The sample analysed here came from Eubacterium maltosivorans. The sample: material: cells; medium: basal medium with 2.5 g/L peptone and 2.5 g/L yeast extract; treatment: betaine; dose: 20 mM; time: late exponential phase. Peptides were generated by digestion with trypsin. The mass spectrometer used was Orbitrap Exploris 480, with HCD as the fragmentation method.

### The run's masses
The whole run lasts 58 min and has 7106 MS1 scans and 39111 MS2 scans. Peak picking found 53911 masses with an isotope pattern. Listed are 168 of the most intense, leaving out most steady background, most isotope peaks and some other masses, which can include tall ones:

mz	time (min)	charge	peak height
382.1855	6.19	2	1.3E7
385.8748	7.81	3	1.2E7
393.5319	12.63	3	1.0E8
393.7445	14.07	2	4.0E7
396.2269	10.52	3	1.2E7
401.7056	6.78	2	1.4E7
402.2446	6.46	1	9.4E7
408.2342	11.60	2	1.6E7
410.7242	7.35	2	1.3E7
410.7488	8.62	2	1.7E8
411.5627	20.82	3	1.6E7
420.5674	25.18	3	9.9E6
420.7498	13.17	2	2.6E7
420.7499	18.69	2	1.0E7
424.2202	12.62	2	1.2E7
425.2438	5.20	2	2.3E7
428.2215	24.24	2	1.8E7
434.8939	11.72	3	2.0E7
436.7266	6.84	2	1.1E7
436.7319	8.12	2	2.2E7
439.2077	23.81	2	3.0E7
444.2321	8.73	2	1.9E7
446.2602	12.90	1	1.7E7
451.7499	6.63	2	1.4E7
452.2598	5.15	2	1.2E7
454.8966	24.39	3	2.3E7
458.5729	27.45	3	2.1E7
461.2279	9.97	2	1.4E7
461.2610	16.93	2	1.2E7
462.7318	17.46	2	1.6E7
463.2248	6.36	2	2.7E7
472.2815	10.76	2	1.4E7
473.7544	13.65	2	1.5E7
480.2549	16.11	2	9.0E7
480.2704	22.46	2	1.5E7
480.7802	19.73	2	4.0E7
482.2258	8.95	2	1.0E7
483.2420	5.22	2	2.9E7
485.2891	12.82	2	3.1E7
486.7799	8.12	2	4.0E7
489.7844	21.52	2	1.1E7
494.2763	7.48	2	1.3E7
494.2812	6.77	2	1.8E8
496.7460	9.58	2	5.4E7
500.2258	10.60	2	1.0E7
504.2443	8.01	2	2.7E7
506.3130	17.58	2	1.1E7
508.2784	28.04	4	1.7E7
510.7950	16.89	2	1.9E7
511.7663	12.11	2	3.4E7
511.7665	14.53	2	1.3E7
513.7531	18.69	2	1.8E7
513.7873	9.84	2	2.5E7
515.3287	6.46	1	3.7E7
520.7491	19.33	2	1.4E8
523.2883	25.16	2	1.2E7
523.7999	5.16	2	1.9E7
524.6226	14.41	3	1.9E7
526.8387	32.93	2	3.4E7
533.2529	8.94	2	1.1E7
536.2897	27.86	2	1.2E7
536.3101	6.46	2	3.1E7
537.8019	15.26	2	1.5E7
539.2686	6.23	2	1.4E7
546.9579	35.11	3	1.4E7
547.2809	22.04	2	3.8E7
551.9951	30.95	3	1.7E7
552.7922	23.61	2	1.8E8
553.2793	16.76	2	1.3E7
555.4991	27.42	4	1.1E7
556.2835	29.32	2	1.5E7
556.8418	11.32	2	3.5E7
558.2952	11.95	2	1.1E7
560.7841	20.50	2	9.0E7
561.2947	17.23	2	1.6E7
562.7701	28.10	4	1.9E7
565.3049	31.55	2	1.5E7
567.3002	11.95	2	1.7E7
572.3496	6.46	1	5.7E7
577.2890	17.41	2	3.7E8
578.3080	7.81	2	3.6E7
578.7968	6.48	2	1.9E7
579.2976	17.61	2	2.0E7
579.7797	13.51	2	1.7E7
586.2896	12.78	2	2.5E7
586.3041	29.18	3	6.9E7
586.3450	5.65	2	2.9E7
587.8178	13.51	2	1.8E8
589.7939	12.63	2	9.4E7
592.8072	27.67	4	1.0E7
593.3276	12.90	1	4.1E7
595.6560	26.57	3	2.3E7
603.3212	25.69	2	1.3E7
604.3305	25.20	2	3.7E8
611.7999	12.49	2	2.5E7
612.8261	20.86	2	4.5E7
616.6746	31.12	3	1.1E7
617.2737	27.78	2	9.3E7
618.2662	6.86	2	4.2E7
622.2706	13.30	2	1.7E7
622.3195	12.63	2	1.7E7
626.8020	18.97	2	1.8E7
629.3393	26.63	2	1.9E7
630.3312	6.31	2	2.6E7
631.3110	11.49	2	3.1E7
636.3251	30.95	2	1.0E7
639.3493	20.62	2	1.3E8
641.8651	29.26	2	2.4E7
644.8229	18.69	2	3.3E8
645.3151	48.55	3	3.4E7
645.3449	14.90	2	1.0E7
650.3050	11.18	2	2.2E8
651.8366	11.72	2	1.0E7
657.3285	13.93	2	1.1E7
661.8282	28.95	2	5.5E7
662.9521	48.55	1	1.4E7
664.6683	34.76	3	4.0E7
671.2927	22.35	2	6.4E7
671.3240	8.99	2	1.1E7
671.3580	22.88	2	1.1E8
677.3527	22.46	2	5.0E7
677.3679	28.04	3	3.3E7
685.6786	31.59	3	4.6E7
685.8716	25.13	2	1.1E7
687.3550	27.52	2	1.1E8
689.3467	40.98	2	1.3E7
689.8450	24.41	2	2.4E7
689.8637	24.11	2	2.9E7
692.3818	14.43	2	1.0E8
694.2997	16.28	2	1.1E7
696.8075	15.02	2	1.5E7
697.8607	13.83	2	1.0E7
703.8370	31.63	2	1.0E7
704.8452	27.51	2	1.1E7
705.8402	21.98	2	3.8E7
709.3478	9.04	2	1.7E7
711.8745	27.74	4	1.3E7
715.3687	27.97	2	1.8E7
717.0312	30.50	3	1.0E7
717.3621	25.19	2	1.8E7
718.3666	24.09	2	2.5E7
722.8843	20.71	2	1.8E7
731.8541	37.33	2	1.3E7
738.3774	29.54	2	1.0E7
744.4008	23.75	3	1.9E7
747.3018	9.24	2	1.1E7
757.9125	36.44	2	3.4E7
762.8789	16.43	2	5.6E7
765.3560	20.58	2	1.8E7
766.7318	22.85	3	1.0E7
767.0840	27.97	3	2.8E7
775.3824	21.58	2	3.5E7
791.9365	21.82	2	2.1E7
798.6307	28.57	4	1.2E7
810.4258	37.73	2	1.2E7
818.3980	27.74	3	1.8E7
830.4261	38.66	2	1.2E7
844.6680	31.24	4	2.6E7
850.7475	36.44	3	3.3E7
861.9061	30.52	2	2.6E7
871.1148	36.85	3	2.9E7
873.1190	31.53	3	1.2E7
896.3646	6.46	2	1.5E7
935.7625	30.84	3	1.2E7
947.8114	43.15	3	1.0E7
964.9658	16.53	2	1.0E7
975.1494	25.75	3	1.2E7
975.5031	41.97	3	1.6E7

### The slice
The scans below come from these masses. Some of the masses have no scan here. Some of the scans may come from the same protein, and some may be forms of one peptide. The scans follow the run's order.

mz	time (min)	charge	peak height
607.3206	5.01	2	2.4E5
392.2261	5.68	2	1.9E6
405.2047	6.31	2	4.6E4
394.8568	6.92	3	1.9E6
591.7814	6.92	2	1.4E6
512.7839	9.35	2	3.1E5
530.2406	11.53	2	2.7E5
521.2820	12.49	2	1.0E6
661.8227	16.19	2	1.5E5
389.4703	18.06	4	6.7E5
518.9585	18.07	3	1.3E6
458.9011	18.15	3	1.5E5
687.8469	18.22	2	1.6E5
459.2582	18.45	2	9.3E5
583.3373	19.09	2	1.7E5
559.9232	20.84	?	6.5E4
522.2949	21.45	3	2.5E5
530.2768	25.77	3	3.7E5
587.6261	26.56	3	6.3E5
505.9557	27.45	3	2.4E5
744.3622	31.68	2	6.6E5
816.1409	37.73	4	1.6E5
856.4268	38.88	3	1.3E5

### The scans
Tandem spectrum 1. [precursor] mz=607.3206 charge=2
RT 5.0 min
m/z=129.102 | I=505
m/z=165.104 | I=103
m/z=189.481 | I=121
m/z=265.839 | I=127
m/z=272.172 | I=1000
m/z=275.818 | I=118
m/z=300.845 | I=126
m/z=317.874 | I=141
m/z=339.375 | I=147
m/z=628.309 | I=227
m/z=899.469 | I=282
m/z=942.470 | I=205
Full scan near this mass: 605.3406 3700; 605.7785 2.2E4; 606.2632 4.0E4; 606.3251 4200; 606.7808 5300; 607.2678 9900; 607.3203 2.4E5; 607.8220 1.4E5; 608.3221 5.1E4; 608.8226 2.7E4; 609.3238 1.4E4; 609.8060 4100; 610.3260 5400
Peak labels:
| m/z | ion |
|---|---|
| 272.172 | y(2)+ |
| 899.469 | y(8)+ |
| 942.470 | b(9)+ |
| 628.309 | int PVMGKD |
Assignment: DAKPVMGKDPR
How sure: about even
Lower-ranked matches: none in contention
From: Elongation factor G (fusA, A0A4P9CBN8), if the peptide is right

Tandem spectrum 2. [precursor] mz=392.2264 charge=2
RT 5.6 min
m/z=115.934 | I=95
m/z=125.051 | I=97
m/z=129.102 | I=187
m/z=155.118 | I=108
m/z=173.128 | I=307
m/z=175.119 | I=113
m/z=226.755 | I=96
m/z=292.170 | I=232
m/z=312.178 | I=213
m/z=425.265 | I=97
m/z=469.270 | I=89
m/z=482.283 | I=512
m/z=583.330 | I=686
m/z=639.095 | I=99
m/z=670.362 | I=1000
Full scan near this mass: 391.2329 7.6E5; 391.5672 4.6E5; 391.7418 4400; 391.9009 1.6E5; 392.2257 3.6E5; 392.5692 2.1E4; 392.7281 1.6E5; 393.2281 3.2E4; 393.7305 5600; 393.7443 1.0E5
Peak labels:
| m/z | ion |
|---|---|
| 175.119 | y(1)+ |
| 312.178 | y(2)+ |
| 425.265 | y(3)+ |
| 482.283 | y(4)+ |
| 583.330 | y(5)+ |
| 292.170 | y(5)++ |
| 670.362 | y(6)+ |
| 173.128 | a(2)+ |
Assignment: LSTGLHR
How sure: almost certain
Lower-ranked matches: none in contention
From: Elongation factor G (fusA, A0A4P9CBN8)

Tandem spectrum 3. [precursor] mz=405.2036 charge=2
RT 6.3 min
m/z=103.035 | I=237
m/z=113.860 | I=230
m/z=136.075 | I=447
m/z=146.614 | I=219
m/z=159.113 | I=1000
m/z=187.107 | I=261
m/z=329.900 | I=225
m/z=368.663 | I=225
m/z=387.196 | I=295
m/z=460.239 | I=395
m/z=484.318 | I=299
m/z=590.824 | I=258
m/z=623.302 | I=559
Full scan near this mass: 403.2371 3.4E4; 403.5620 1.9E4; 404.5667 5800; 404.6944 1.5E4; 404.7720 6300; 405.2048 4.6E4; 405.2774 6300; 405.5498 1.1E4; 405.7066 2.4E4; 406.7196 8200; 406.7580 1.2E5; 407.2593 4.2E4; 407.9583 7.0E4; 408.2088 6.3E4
Peak labels:
| m/z | ion |
|---|---|
| 460.239 | y(4)+ |
| 623.302 | y(5)+ |
| 187.107 | b(2)+ |
| 159.113 | a(2)+ |
| 136.075 | Imm-Y |
Assignment: SVYPESK
How sure: highly likely
Lower-ranked matches: none in contention
From: Phosphoribosylformylglycinamidine synthase (CPZ25_008265, A0A4P9C7C1)

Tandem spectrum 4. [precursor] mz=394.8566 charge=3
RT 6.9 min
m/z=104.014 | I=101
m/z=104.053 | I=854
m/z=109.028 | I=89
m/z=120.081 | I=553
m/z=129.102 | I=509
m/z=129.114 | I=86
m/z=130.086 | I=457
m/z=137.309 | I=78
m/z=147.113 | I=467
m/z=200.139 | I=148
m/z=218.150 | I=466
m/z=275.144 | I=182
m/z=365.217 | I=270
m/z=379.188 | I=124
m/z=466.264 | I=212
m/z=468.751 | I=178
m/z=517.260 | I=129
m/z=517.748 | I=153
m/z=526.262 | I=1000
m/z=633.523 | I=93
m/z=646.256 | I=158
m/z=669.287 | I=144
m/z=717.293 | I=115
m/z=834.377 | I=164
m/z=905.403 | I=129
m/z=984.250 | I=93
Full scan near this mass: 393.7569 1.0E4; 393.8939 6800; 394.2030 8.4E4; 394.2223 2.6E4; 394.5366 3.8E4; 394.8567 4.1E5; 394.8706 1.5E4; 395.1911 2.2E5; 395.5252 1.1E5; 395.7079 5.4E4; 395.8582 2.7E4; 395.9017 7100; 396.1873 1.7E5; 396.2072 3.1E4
Peak labels:
| m/z | ion |
|---|---|
| 147.113 | y(1)+ |
| 218.150 | y(2)+ |
| 365.217 | y(3)+ |
| 466.264 | y(4)+ |
| 468.751 | y(8)++ |
| 526.262 | y(9)++ |
| 646.256 | b(5)+ |
| 717.293 | b(6)+ |
| 129.102 | y(1)-H2O+ |
| 130.086 | y(1)-NH3+ |
| 200.139 | y(2)-H2O+ |
| 517.260 | y(9)-H2O++ |
| 517.748 | y(9)-NH3++ |
| 104.053 | Imm-M |
| 120.081 | Imm-F |
| 129.114 | Imm-R |
Assignment: MDRENATFAK
How sure: almost certain
Lower-ranked matches: none in contention
From: Elongation factor G (fusA, A0A4P9CBN8)

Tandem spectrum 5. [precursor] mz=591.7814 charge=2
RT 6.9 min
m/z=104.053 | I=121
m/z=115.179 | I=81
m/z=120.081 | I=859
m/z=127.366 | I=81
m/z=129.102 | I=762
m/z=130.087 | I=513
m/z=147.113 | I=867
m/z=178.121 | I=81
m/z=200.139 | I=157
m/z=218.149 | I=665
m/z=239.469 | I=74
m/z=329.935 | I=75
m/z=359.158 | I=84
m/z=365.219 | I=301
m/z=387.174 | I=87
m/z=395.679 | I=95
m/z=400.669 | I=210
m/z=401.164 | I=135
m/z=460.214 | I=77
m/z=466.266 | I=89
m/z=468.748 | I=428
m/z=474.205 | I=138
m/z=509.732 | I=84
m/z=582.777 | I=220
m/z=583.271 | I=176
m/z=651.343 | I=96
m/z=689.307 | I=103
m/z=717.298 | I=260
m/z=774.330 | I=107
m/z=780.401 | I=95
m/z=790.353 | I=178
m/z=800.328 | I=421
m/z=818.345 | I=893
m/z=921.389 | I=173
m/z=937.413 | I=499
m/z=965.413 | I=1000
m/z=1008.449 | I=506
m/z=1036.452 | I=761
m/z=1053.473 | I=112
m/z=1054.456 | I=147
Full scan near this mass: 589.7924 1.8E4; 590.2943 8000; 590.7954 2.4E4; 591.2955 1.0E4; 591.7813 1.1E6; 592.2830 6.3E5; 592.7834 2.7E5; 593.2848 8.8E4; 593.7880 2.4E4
The same neutral mass as scan 4, in a different charge state and at about the same time. Shared peaks include that scan's b(6)+, y(1)+, y(2)+, y(3)+, y(4)+ and y(8)++.
Peak labels:
| m/z | ion |
|---|---|
| 147.113 | y(1)+ |
| 218.149 | y(2)+ |
| 365.219 | y(3)+ |
| 466.266 | y(4)+ |
| 651.343 | y(6)+ |
| 468.748 | y(8)++ |
| 717.298 | b(6)+ |
| 818.345 | b(7)+ |
| 965.413 | b(8)+ |
| 1036.452 | b(9)+ |
| 129.102 | y(1)-H2O+ |
| 130.087 | y(1)-NH3+ |
| 200.139 | y(2)-H2O+ |
| 800.328 | b(7)-H2O+ |
| 400.669 | b(7)-H2O++ |
| 401.164 | b(7)-NH3++ |
| 474.205 | b(8)-H2O++ |
| 689.307 | a(6)+ |
| 790.353 | a(7)+ |
| 937.413 | a(8)+ |
| 1008.449 | a(9)+ |
| 582.777 | precursor-H2O++ |
| 583.271 | precursor-NH3++ |
| 104.053 | Imm-M |
| 120.081 | Imm-F |
Assignment: MDRENATFAK
How sure: almost certain
Lower-ranked matches: none in contention
From: Elongation factor G (fusA, A0A4P9CBN8)

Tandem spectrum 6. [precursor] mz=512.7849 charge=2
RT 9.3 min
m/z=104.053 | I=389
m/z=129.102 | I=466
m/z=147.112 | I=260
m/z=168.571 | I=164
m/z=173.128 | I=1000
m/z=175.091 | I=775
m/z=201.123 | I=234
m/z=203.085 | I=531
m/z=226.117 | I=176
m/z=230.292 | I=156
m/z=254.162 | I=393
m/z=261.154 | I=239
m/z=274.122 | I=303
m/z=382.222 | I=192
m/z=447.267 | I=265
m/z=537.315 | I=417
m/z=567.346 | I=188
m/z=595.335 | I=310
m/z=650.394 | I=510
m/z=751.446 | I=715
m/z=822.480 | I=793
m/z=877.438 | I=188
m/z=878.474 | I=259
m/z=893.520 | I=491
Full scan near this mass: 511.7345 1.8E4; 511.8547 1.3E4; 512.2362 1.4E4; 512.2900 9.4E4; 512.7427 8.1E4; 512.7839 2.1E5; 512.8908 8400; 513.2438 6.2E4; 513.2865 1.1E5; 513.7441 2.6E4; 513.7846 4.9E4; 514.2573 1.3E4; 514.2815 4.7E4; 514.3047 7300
Peak labels:
| m/z | ion |
|---|---|
| 147.112 | y(1)+ |
| 537.315 | y(4)+ |
| 650.394 | y(5)+ |
| 751.446 | y(6)+ |
| 822.480 | y(7)+ |
| 893.520 | y(8)+ |
| 447.267 | y(8)++ |
| 203.085 | b(2)+ |
| 274.122 | b(3)+ |
| 129.102 | y(1)-H2O+ |
| 175.091 | a(2)+ |
| 104.053 | Imm-M |
Assignment: MAATLAYRK
How sure: almost certain
Lower-ranked matches: none in contention
From: Elongation factor G (fusA, A0A4P9CBN8)

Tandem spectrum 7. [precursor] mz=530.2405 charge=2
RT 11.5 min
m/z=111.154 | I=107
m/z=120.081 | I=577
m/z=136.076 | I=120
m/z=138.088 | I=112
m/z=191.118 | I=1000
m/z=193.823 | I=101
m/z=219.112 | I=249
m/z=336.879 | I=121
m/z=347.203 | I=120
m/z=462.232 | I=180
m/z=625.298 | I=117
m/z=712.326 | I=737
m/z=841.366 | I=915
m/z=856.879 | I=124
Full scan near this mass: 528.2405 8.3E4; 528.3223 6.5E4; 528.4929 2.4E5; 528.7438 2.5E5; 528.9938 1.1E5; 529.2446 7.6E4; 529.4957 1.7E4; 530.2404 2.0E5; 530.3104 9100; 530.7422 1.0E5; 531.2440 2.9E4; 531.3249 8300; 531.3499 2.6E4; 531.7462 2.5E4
Peak labels:
| m/z | ion |
|---|---|
| 347.203 | y(3)+ |
| 462.232 | y(4)+ |
| 625.298 | y(5)+ |
| 712.326 | y(6)+ |
| 841.366 | y(7)+ |
| 219.112 | b(2)+ |
| 191.118 | a(2)+ |
| 120.081 | Imm-F |
| 136.076 | Imm-Y |
Assignment: AFESYDATR
How sure: almost certain
Lower-ranked matches: none in contention
From: Phosphoribosylformylglycinamidine synthase (CPZ25_008265, A0A4P9C7C1)

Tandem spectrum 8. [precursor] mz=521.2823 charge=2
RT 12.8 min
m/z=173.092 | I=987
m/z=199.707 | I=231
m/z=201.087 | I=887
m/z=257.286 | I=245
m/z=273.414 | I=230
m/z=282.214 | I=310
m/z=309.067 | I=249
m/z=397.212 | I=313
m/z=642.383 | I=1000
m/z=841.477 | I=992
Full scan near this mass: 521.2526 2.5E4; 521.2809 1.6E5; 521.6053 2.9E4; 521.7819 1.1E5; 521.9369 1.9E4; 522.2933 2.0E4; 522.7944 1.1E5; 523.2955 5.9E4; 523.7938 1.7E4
Peak labels:
| m/z | ion |
|---|---|
| 642.383 | y(6)+ |
| 841.477 | y(9)+ |
| 201.087 | b(2)+ |
| 173.092 | a(2)+ |
Assignment: AEAGAPLADVK
How sure: about even
Lower-ranked matches: none in contention
From: phosphoenolpyruvate--glycerone phosphotransferase (CPZ25_007840, A0A4P9C8Z4), if the peptide is right

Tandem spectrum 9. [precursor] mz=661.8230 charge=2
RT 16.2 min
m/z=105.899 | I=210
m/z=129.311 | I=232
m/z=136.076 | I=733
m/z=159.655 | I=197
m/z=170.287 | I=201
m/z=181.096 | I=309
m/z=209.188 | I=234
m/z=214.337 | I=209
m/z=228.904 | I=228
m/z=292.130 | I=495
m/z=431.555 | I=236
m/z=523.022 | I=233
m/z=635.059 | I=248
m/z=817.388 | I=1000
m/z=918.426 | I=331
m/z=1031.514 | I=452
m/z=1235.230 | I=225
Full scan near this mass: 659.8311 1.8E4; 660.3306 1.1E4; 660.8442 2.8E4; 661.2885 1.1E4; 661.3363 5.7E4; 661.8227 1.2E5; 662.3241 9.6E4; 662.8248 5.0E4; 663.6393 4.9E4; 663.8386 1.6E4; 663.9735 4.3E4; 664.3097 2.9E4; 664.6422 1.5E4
Peak labels:
| m/z | ion |
|---|---|
| 817.388 | y(8)+ |
| 918.426 | y(9)+ |
| 1031.514 | y(10)+ |
| 292.130 | b(2)+ |
| 136.076 | Imm-Y |
Assignment: YQLTPQDGMAAK
How sure: highly likely
Lower-ranked matches: none in contention
From: Phosphoribosylformylglycinamidine synthase (CPZ25_008265, A0A4P9C7C1)

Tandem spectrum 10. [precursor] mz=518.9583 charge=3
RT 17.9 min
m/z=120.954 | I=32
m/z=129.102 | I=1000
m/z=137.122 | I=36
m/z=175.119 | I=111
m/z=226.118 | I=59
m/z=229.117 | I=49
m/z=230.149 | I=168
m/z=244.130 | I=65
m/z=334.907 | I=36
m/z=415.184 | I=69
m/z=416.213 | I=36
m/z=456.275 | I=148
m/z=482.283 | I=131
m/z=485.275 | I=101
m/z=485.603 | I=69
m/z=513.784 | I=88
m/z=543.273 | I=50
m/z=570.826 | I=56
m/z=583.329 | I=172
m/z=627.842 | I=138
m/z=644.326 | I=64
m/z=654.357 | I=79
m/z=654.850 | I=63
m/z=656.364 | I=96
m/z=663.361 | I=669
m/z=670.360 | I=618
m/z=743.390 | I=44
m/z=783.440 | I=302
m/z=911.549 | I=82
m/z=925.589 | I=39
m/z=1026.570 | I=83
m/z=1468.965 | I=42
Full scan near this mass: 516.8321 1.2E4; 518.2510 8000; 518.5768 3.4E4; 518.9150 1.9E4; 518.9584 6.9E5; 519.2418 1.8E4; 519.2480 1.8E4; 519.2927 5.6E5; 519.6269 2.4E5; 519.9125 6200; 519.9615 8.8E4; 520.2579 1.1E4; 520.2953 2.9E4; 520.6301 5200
Compared with scan 2, the neutral mass is about 771.41 Da heavier. Shared peaks include scan 2's y(1)+, y(4)+, y(5)+ and y(6)+.
Peak labels:
| m/z | ion |
|---|---|
| 175.119 | y(1)+ |
| 482.283 | y(4)+ |
| 583.329 | y(5)+ |
| 670.360 | y(6)+ |
| 783.440 | y(7)+ |
| 911.549 | y(8)+ |
| 456.275 | y(8)++ |
| 1026.570 | y(9)+ |
| 513.784 | y(9)++ |
| 627.842 | y(11)++ |
| 663.361 | y(12)++ |
| 485.275 | y(13)+++ |
| 230.149 | b(2)+ |
| 416.213 | b(4)+ |
| 644.326 | b(6)+ |
| 654.357 | y(12)-H2O++ |
| 654.850 | y(12)-NH3++ |
| 229.117 | int DI |
| 244.130 | int DK |
| 415.184 | int ADID |
Assignment: TKADIDKLSTGLHR
How sure: almost certain
Lower-ranked matches: none in contention
From: Elongation factor G (fusA, A0A4P9CBN8)

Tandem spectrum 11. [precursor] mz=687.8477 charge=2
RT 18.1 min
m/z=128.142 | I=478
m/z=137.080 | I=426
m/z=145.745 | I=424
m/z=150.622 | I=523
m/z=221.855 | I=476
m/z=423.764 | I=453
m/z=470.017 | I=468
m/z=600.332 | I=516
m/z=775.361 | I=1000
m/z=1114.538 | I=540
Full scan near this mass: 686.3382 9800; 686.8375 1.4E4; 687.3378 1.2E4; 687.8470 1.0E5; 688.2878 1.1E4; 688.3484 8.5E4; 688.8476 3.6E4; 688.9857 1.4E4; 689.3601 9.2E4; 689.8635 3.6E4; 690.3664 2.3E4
Peak labels:
| m/z | ion |
|---|---|
| 600.332 | y(6)+ |
| 775.361 | b(7)+ |
| 1114.538 | b(10)+ |
Assignment: GRIMGMEPIEGGK
How sure: about even
Lower-ranked matches: none in contention
From: Elongation factor G (fusA, A0A4P9CBN8), if the peptide is right

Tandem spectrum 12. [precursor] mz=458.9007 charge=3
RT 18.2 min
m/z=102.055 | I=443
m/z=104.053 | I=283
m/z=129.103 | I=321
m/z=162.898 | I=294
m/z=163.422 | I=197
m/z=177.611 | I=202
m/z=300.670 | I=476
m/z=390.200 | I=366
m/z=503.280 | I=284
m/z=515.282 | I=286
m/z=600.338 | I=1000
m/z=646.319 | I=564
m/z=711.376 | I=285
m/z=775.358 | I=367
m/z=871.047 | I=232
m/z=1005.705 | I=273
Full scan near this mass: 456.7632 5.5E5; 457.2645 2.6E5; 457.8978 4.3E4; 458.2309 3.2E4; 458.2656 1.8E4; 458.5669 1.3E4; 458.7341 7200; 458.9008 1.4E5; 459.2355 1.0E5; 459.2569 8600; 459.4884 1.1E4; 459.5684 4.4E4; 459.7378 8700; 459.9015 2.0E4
Peak labels:
| m/z | ion |
|---|---|
| 390.200 | y(4)+ |
| 503.280 | y(5)+ |
| 600.338 | y(6)+ |
| 300.670 | y(6)++ |
| 515.282 | b(5)+ |
| 646.319 | b(6)+ |
| 775.358 | b(7)+ |
| 129.103 | y(1)-H2O+ |
| 711.376 | y(7)-H2O+ |
| 102.055 | Imm-E |
| 104.053 | Imm-M |
Assignment: GRIMGMEPIEGGK
How sure: highly likely
Lower-ranked matches: none in contention
From: Elongation factor G (fusA, A0A4P9CBN8)

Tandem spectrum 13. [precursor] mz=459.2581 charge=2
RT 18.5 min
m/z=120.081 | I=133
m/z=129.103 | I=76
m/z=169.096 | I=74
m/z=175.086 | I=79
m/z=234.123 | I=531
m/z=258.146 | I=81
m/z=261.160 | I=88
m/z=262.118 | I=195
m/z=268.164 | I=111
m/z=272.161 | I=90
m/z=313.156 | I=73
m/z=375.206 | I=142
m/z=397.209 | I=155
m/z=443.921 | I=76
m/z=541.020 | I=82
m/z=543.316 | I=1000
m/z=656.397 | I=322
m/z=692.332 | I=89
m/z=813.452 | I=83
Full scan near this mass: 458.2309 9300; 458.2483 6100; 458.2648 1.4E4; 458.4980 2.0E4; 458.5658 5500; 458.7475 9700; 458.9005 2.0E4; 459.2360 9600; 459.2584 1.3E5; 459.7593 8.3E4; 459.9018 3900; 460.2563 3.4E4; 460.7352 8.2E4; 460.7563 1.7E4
Peak labels:
| m/z | ion |
|---|---|
| 543.316 | y(5)+ |
| 272.161 | y(5)++ |
| 656.397 | y(6)+ |
| 262.118 | b(2)+ |
| 375.206 | b(3)+ |
| 129.103 | y(1)-H2O+ |
| 258.146 | y(2)-H2O+ |
| 234.123 | a(2)+ |
| 169.096 | int PA |
| 261.160 | int FI |
| 268.164 | int PAV |
| 397.209 | int PAVE |
| 120.081 | Imm-F |
Assignment: NFIPAVEK
How sure: highly likely
Lower-ranked matches: none in contention
From: Elongation factor G (fusA, A0A4P9CBN8)

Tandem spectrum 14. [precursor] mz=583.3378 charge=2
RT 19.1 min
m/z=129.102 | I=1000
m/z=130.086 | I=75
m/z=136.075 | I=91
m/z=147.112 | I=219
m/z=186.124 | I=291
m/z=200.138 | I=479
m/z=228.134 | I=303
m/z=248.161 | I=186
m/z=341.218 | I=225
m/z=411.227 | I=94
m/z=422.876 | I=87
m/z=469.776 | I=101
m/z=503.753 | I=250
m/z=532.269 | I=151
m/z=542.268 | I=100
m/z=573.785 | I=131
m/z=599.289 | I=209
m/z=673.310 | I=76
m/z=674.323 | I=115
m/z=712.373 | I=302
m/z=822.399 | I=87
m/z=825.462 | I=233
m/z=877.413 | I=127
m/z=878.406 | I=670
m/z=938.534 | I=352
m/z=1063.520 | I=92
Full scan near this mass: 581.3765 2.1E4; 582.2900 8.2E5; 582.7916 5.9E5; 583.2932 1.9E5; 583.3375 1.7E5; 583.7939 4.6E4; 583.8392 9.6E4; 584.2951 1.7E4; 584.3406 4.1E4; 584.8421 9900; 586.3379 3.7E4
Peak labels:
| m/z | ion |
|---|---|
| 147.112 | y(1)+ |
| 542.268 | y(6)+ |
| 599.289 | y(7)+ |
| 712.373 | y(8)+ |
| 825.462 | y(9)+ |
| 938.534 | y(10)+ |
| 469.776 | y(10)++ |
| 228.134 | b(2)+ |
| 341.218 | b(3)+ |
| 129.102 | y(1)-H2O+ |
| 130.086 | y(1)-NH3+ |
| 186.124 | y(2)-H2O+ |
| 200.138 | a(2)+ |
Assignment: NILLLGHGGSGK
How sure: almost certain
Lower-ranked matches: none in contention
From: Elongation factor G (fusA, A0A4P9CBN8)

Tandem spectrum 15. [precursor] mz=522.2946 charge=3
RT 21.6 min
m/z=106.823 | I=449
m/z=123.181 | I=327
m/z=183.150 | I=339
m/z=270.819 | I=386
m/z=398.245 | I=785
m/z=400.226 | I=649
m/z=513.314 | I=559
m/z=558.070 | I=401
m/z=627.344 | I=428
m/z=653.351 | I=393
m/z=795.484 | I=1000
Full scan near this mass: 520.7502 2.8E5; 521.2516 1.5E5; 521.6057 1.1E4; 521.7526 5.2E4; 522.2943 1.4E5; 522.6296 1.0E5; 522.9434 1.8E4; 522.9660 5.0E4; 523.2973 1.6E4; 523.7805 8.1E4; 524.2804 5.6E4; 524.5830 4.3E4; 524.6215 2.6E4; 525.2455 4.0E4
Peak labels:
| m/z | ion |
|---|---|
| 400.226 | y(3)+ |
| 513.314 | y(4)+ |
| 795.484 | y(7)+ |
| 398.245 | y(7)++ |
| 627.344 | y(11)++ |
Assignment: TPIEDTLPGKLPQR
How sure: highly likely
Lower-ranked matches: none in contention
From: Phosphoribosylformylglycinamidine synthase (CPZ25_008265, A0A4P9C7C1)

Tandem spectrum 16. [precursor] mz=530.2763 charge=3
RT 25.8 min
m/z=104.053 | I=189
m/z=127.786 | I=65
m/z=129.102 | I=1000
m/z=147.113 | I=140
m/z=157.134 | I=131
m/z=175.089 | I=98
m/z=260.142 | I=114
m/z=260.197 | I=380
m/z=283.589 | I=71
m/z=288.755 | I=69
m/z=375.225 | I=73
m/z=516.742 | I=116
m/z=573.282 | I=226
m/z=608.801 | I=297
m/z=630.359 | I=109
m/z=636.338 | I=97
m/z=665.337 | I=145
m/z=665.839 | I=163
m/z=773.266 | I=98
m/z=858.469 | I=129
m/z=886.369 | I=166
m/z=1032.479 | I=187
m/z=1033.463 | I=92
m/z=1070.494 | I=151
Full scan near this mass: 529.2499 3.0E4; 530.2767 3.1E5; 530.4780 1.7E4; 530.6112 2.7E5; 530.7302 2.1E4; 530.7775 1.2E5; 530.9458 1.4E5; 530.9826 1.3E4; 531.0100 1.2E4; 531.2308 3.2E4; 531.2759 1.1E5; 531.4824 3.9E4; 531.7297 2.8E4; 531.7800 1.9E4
Peak labels:
| m/z | ion |
|---|---|
| 147.113 | y(1)+ |
| 260.197 | y(2)+ |
| 375.225 | y(3)+ |
| 636.338 | y(6)+ |
| 1032.479 | y(10)+ |
| 516.742 | y(10)++ |
| 573.282 | y(11)++ |
| 608.801 | y(12)++ |
| 665.337 | y(13)++ |
| 260.142 | b(2)+ |
| 129.102 | y(1)-H2O+ |
| 104.053 | Imm-M |
| 665.839 | y(13)++ isotope |
Assignment: MKLAIGSDHGGFDLK
How sure: almost certain
Lower-ranked matches: none in contention
From: Ribose 5-phosphate isomerase B (rpiB, A0A4P9C8J3)

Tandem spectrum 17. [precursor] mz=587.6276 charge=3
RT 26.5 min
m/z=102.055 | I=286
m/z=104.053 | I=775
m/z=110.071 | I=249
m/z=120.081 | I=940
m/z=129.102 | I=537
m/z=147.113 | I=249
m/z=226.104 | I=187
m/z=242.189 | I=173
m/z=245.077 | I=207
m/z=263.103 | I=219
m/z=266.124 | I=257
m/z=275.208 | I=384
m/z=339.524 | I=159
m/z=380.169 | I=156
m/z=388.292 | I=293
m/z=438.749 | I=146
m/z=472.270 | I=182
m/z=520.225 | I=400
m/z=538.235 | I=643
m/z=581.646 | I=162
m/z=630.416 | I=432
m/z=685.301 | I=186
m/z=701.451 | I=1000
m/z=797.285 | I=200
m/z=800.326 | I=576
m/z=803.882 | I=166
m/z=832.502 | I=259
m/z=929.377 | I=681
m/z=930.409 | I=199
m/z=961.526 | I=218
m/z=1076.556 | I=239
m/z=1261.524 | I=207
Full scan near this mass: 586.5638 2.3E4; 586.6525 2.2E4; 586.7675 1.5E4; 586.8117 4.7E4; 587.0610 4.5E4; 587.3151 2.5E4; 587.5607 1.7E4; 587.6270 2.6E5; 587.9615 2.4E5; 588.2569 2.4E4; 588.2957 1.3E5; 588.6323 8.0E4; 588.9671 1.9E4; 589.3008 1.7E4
Peak labels:
| m/z | ion |
|---|---|
| 147.113 | y(1)+ |
| 275.208 | y(2)+ |
| 388.292 | y(3)+ |
| 630.416 | y(5)+ |
| 701.451 | y(6)+ |
| 832.502 | y(7)+ |
| 961.526 | y(8)+ |
| 1076.556 | y(9)+ |
| 266.124 | b(2)+ |
| 380.169 | b(3)+ |
| 226.104 | b(4)++ |
| 538.235 | b(5)+ |
| 685.301 | b(6)+ |
| 800.326 | b(7)+ |
| 929.377 | b(8)+ |
| 129.102 | y(1)-H2O+ |
| 472.270 | y(8)-H2O++ |
| 803.882 | y(14)-NH3++ |
| 520.225 | b(5)-H2O+ |
| 245.077 | int DE |
| 263.103 | int FD |
| 102.055 | Imm-E |
| 104.053 | Imm-M |
| 110.071 | Imm-H |
| 120.081 | Imm-F |
Assignment: HQNASFDEMAEIIKK
How sure: almost certain
Lower-ranked matches: none in contention
From: UPF0210 protein CPZ25_004970 (CPZ25_004970, A0A2A5T9U1)

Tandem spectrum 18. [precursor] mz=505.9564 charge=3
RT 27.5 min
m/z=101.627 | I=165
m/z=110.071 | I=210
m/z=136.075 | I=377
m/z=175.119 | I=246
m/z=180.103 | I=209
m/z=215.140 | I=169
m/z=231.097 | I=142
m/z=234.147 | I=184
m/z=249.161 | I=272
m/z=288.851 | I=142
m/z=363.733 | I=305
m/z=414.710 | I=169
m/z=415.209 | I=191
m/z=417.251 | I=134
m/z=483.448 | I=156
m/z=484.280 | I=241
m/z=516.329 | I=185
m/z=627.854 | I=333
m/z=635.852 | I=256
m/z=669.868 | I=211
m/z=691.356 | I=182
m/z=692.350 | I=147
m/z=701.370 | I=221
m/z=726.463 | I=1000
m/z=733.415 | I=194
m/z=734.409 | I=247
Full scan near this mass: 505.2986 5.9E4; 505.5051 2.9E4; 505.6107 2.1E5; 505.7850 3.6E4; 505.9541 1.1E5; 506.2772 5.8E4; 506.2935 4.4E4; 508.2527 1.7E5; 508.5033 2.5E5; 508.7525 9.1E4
Peak labels:
| m/z | ion |
|---|---|
| 175.119 | y(1)+ |
| 417.251 | y(3)+ |
| 516.329 | y(4)+ |
| 726.463 | y(6)+ |
| 363.733 | y(6)++ |
| 215.140 | a(2)+ |
Assignment: IETEFGIPIVNKR
How sure: highly likely
Lower-ranked matches: none in contention
From: UPF0210 protein CPZ25_004970 (CPZ25_004970, A0A2A5T9U1)

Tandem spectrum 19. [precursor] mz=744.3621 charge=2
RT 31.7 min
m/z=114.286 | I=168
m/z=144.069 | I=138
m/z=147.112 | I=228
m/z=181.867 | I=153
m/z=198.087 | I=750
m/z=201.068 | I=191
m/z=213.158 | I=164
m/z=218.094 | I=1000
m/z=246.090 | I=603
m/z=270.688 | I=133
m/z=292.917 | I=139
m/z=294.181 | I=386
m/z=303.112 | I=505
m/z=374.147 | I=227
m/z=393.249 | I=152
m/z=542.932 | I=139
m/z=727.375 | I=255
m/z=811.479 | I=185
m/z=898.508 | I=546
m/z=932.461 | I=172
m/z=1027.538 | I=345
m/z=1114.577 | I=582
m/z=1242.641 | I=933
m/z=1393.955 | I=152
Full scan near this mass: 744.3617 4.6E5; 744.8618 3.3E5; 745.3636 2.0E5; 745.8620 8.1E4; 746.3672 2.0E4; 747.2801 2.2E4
Peak labels:
| m/z | ion |
|---|---|
| 147.112 | y(1)+ |
| 294.181 | y(2)+ |
| 393.249 | y(3)+ |
| 811.479 | y(7)+ |
| 898.508 | y(8)+ |
| 1027.538 | y(9)+ |
| 1114.577 | y(10)+ |
| 1242.641 | y(12)+ |
| 246.090 | b(2)+ |
| 303.112 | b(3)+ |
| 374.147 | b(4)+ |
| 218.094 | a(2)+ |
| 213.158 | int LV |
Assignment: AC[Propionamide]GASESFSALVFK
How sure: more likely than not
Lower-ranked matches: none in contention
From: Elongation factor G (fusA, A0A4P9CBN8), if the peptide is right

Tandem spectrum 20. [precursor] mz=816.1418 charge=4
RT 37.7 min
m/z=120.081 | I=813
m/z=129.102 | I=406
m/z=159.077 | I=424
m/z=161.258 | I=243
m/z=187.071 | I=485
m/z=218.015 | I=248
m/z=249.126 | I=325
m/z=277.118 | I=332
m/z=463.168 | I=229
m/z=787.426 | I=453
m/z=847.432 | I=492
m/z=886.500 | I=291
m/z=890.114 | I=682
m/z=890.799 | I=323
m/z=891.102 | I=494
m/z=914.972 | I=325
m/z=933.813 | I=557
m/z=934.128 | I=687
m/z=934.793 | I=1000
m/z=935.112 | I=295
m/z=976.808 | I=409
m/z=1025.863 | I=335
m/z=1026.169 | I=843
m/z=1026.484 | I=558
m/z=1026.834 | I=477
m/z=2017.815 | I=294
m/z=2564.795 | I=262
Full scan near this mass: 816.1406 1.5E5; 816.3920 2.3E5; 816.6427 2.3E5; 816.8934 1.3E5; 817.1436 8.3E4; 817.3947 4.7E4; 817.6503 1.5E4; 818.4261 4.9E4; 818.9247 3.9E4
Peak labels:
| m/z | ion |
|---|---|
| 787.426 | y(8)+ |
| 886.500 | y(9)+ |
| 914.972 | y(18)++ |
| 890.114 | y(24)+++ |
| 976.808 | y(26)+++ |
| 187.071 | b(2)+ |
| 129.102 | y(1)-H2O+ |
| 159.077 | a(2)+ |
| 120.081 | Imm-F |
Assignment: GEFEMEYVRYEEAPAMISDKVVAEAQAAK
How sure: about even
Lower-ranked matches: none in contention
From: Elongation factor G (fusA, A0A4P9CBN8), if the peptide is right

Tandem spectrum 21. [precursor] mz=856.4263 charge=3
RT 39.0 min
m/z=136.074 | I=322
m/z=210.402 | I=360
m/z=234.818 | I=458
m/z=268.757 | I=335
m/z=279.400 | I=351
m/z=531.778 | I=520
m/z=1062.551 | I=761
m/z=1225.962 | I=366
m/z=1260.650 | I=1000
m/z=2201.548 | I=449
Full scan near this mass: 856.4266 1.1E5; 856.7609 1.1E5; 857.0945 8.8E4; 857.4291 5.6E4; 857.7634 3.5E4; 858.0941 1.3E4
Peak labels:
| m/z | ion |
|---|---|
| 1062.551 | y(9)+ |
| 531.778 | y(9)++ |
| 1260.650 | y(11)+ |
| 136.074 | Imm-Y |
Assignment: GMLDAAVAGAVYTSPTPDQVYEAIK
How sure: about even
Lower-ranked matches: none in contention
From: phosphoenolpyruvate--glycerone phosphotransferase (CPZ25_007840, A0A4P9C8Z4), if the peptide is right

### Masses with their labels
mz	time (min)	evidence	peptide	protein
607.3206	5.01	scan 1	DAKPVMGKDPR (uncertain)	fusA, if the peptide is right
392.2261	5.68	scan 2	LSTGLHR	fusA
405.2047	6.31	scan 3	SVYPESK	Phosphoribosylformylglycinamidine synthase (A0A4P9C7C1)
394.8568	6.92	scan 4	MDRENATFAK	fusA
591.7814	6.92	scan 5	MDRENATFAK	fusA
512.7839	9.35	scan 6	MAATLAYRK	fusA
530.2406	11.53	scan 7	AFESYDATR	Phosphoribosylformylglycinamidine synthase (A0A4P9C7C1)
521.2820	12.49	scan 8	AEAGAPLADVK (uncertain)	phosphoenolpyruvate--glycerone phosphotransferase (A0A4P9C8Z4), if the peptide is right
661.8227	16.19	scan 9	YQLTPQDGMAAK	Phosphoribosylformylglycinamidine synthase (A0A4P9C7C1)
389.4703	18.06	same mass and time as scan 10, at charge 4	TKADIDKLSTGLHR	fusA
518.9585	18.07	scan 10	TKADIDKLSTGLHR	fusA
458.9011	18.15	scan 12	GRIMGMEPIEGGK	fusA
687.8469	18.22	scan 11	GRIMGMEPIEGGK (uncertain)	fusA, if the peptide is right
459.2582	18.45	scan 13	NFIPAVEK	fusA
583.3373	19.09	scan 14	NILLLGHGGSGK	fusA
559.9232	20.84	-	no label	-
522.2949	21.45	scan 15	TPIEDTLPGKLPQR	Phosphoribosylformylglycinamidine synthase (A0A4P9C7C1)
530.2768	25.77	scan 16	MKLAIGSDHGGFDLK	rpiB
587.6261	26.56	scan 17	HQNASFDEMAEIIKK	UPF0210 protein CPZ25_004970 (A0A2A5T9U1)
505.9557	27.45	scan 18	IETEFGIPIVNKR	UPF0210 protein CPZ25_004970 (A0A2A5T9U1)
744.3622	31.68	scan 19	AC[Propionamide]GASESFSALVFK (uncertain)	fusA, if the peptide is right
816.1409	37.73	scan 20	GEFEMEYVRYEEAPAMISDKVVAEAQAAK (uncertain)	fusA, if the peptide is right
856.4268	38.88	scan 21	GMLDAAVAGAVYTSPTPDQVYEAIK (uncertain)	phosphoenolpyruvate--glycerone phosphotransferase (A0A4P9C8Z4), if the peptide is right

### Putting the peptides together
- Scans 2, 4, 5, 6, 10, 12, 13 and 14: 7 peptides of Elongation factor G (fusA, A0A4P9CBN8). These scans cover residues 11-22, 136-145, 411-424, 532-539, 579-587 and 624-636 of its 694 residues. Scans 1, 11, 19 and 20 may belong here too.
- Scans 3, 7, 9 and 15: 4 peptides of Phosphoribosylformylglycinamidine synthase (CPZ25_008265, A0A4P9C7C1). These scans cover residues 250-258, 369-382, 672-683 and 942-948 of its 1237 residues.
- Scans 17 and 18: 2 peptides of UPF0210 protein CPZ25_004970 (CPZ25_004970, A0A2A5T9U1). These scans cover residues 63-75 and 231-245 of its 452 residues.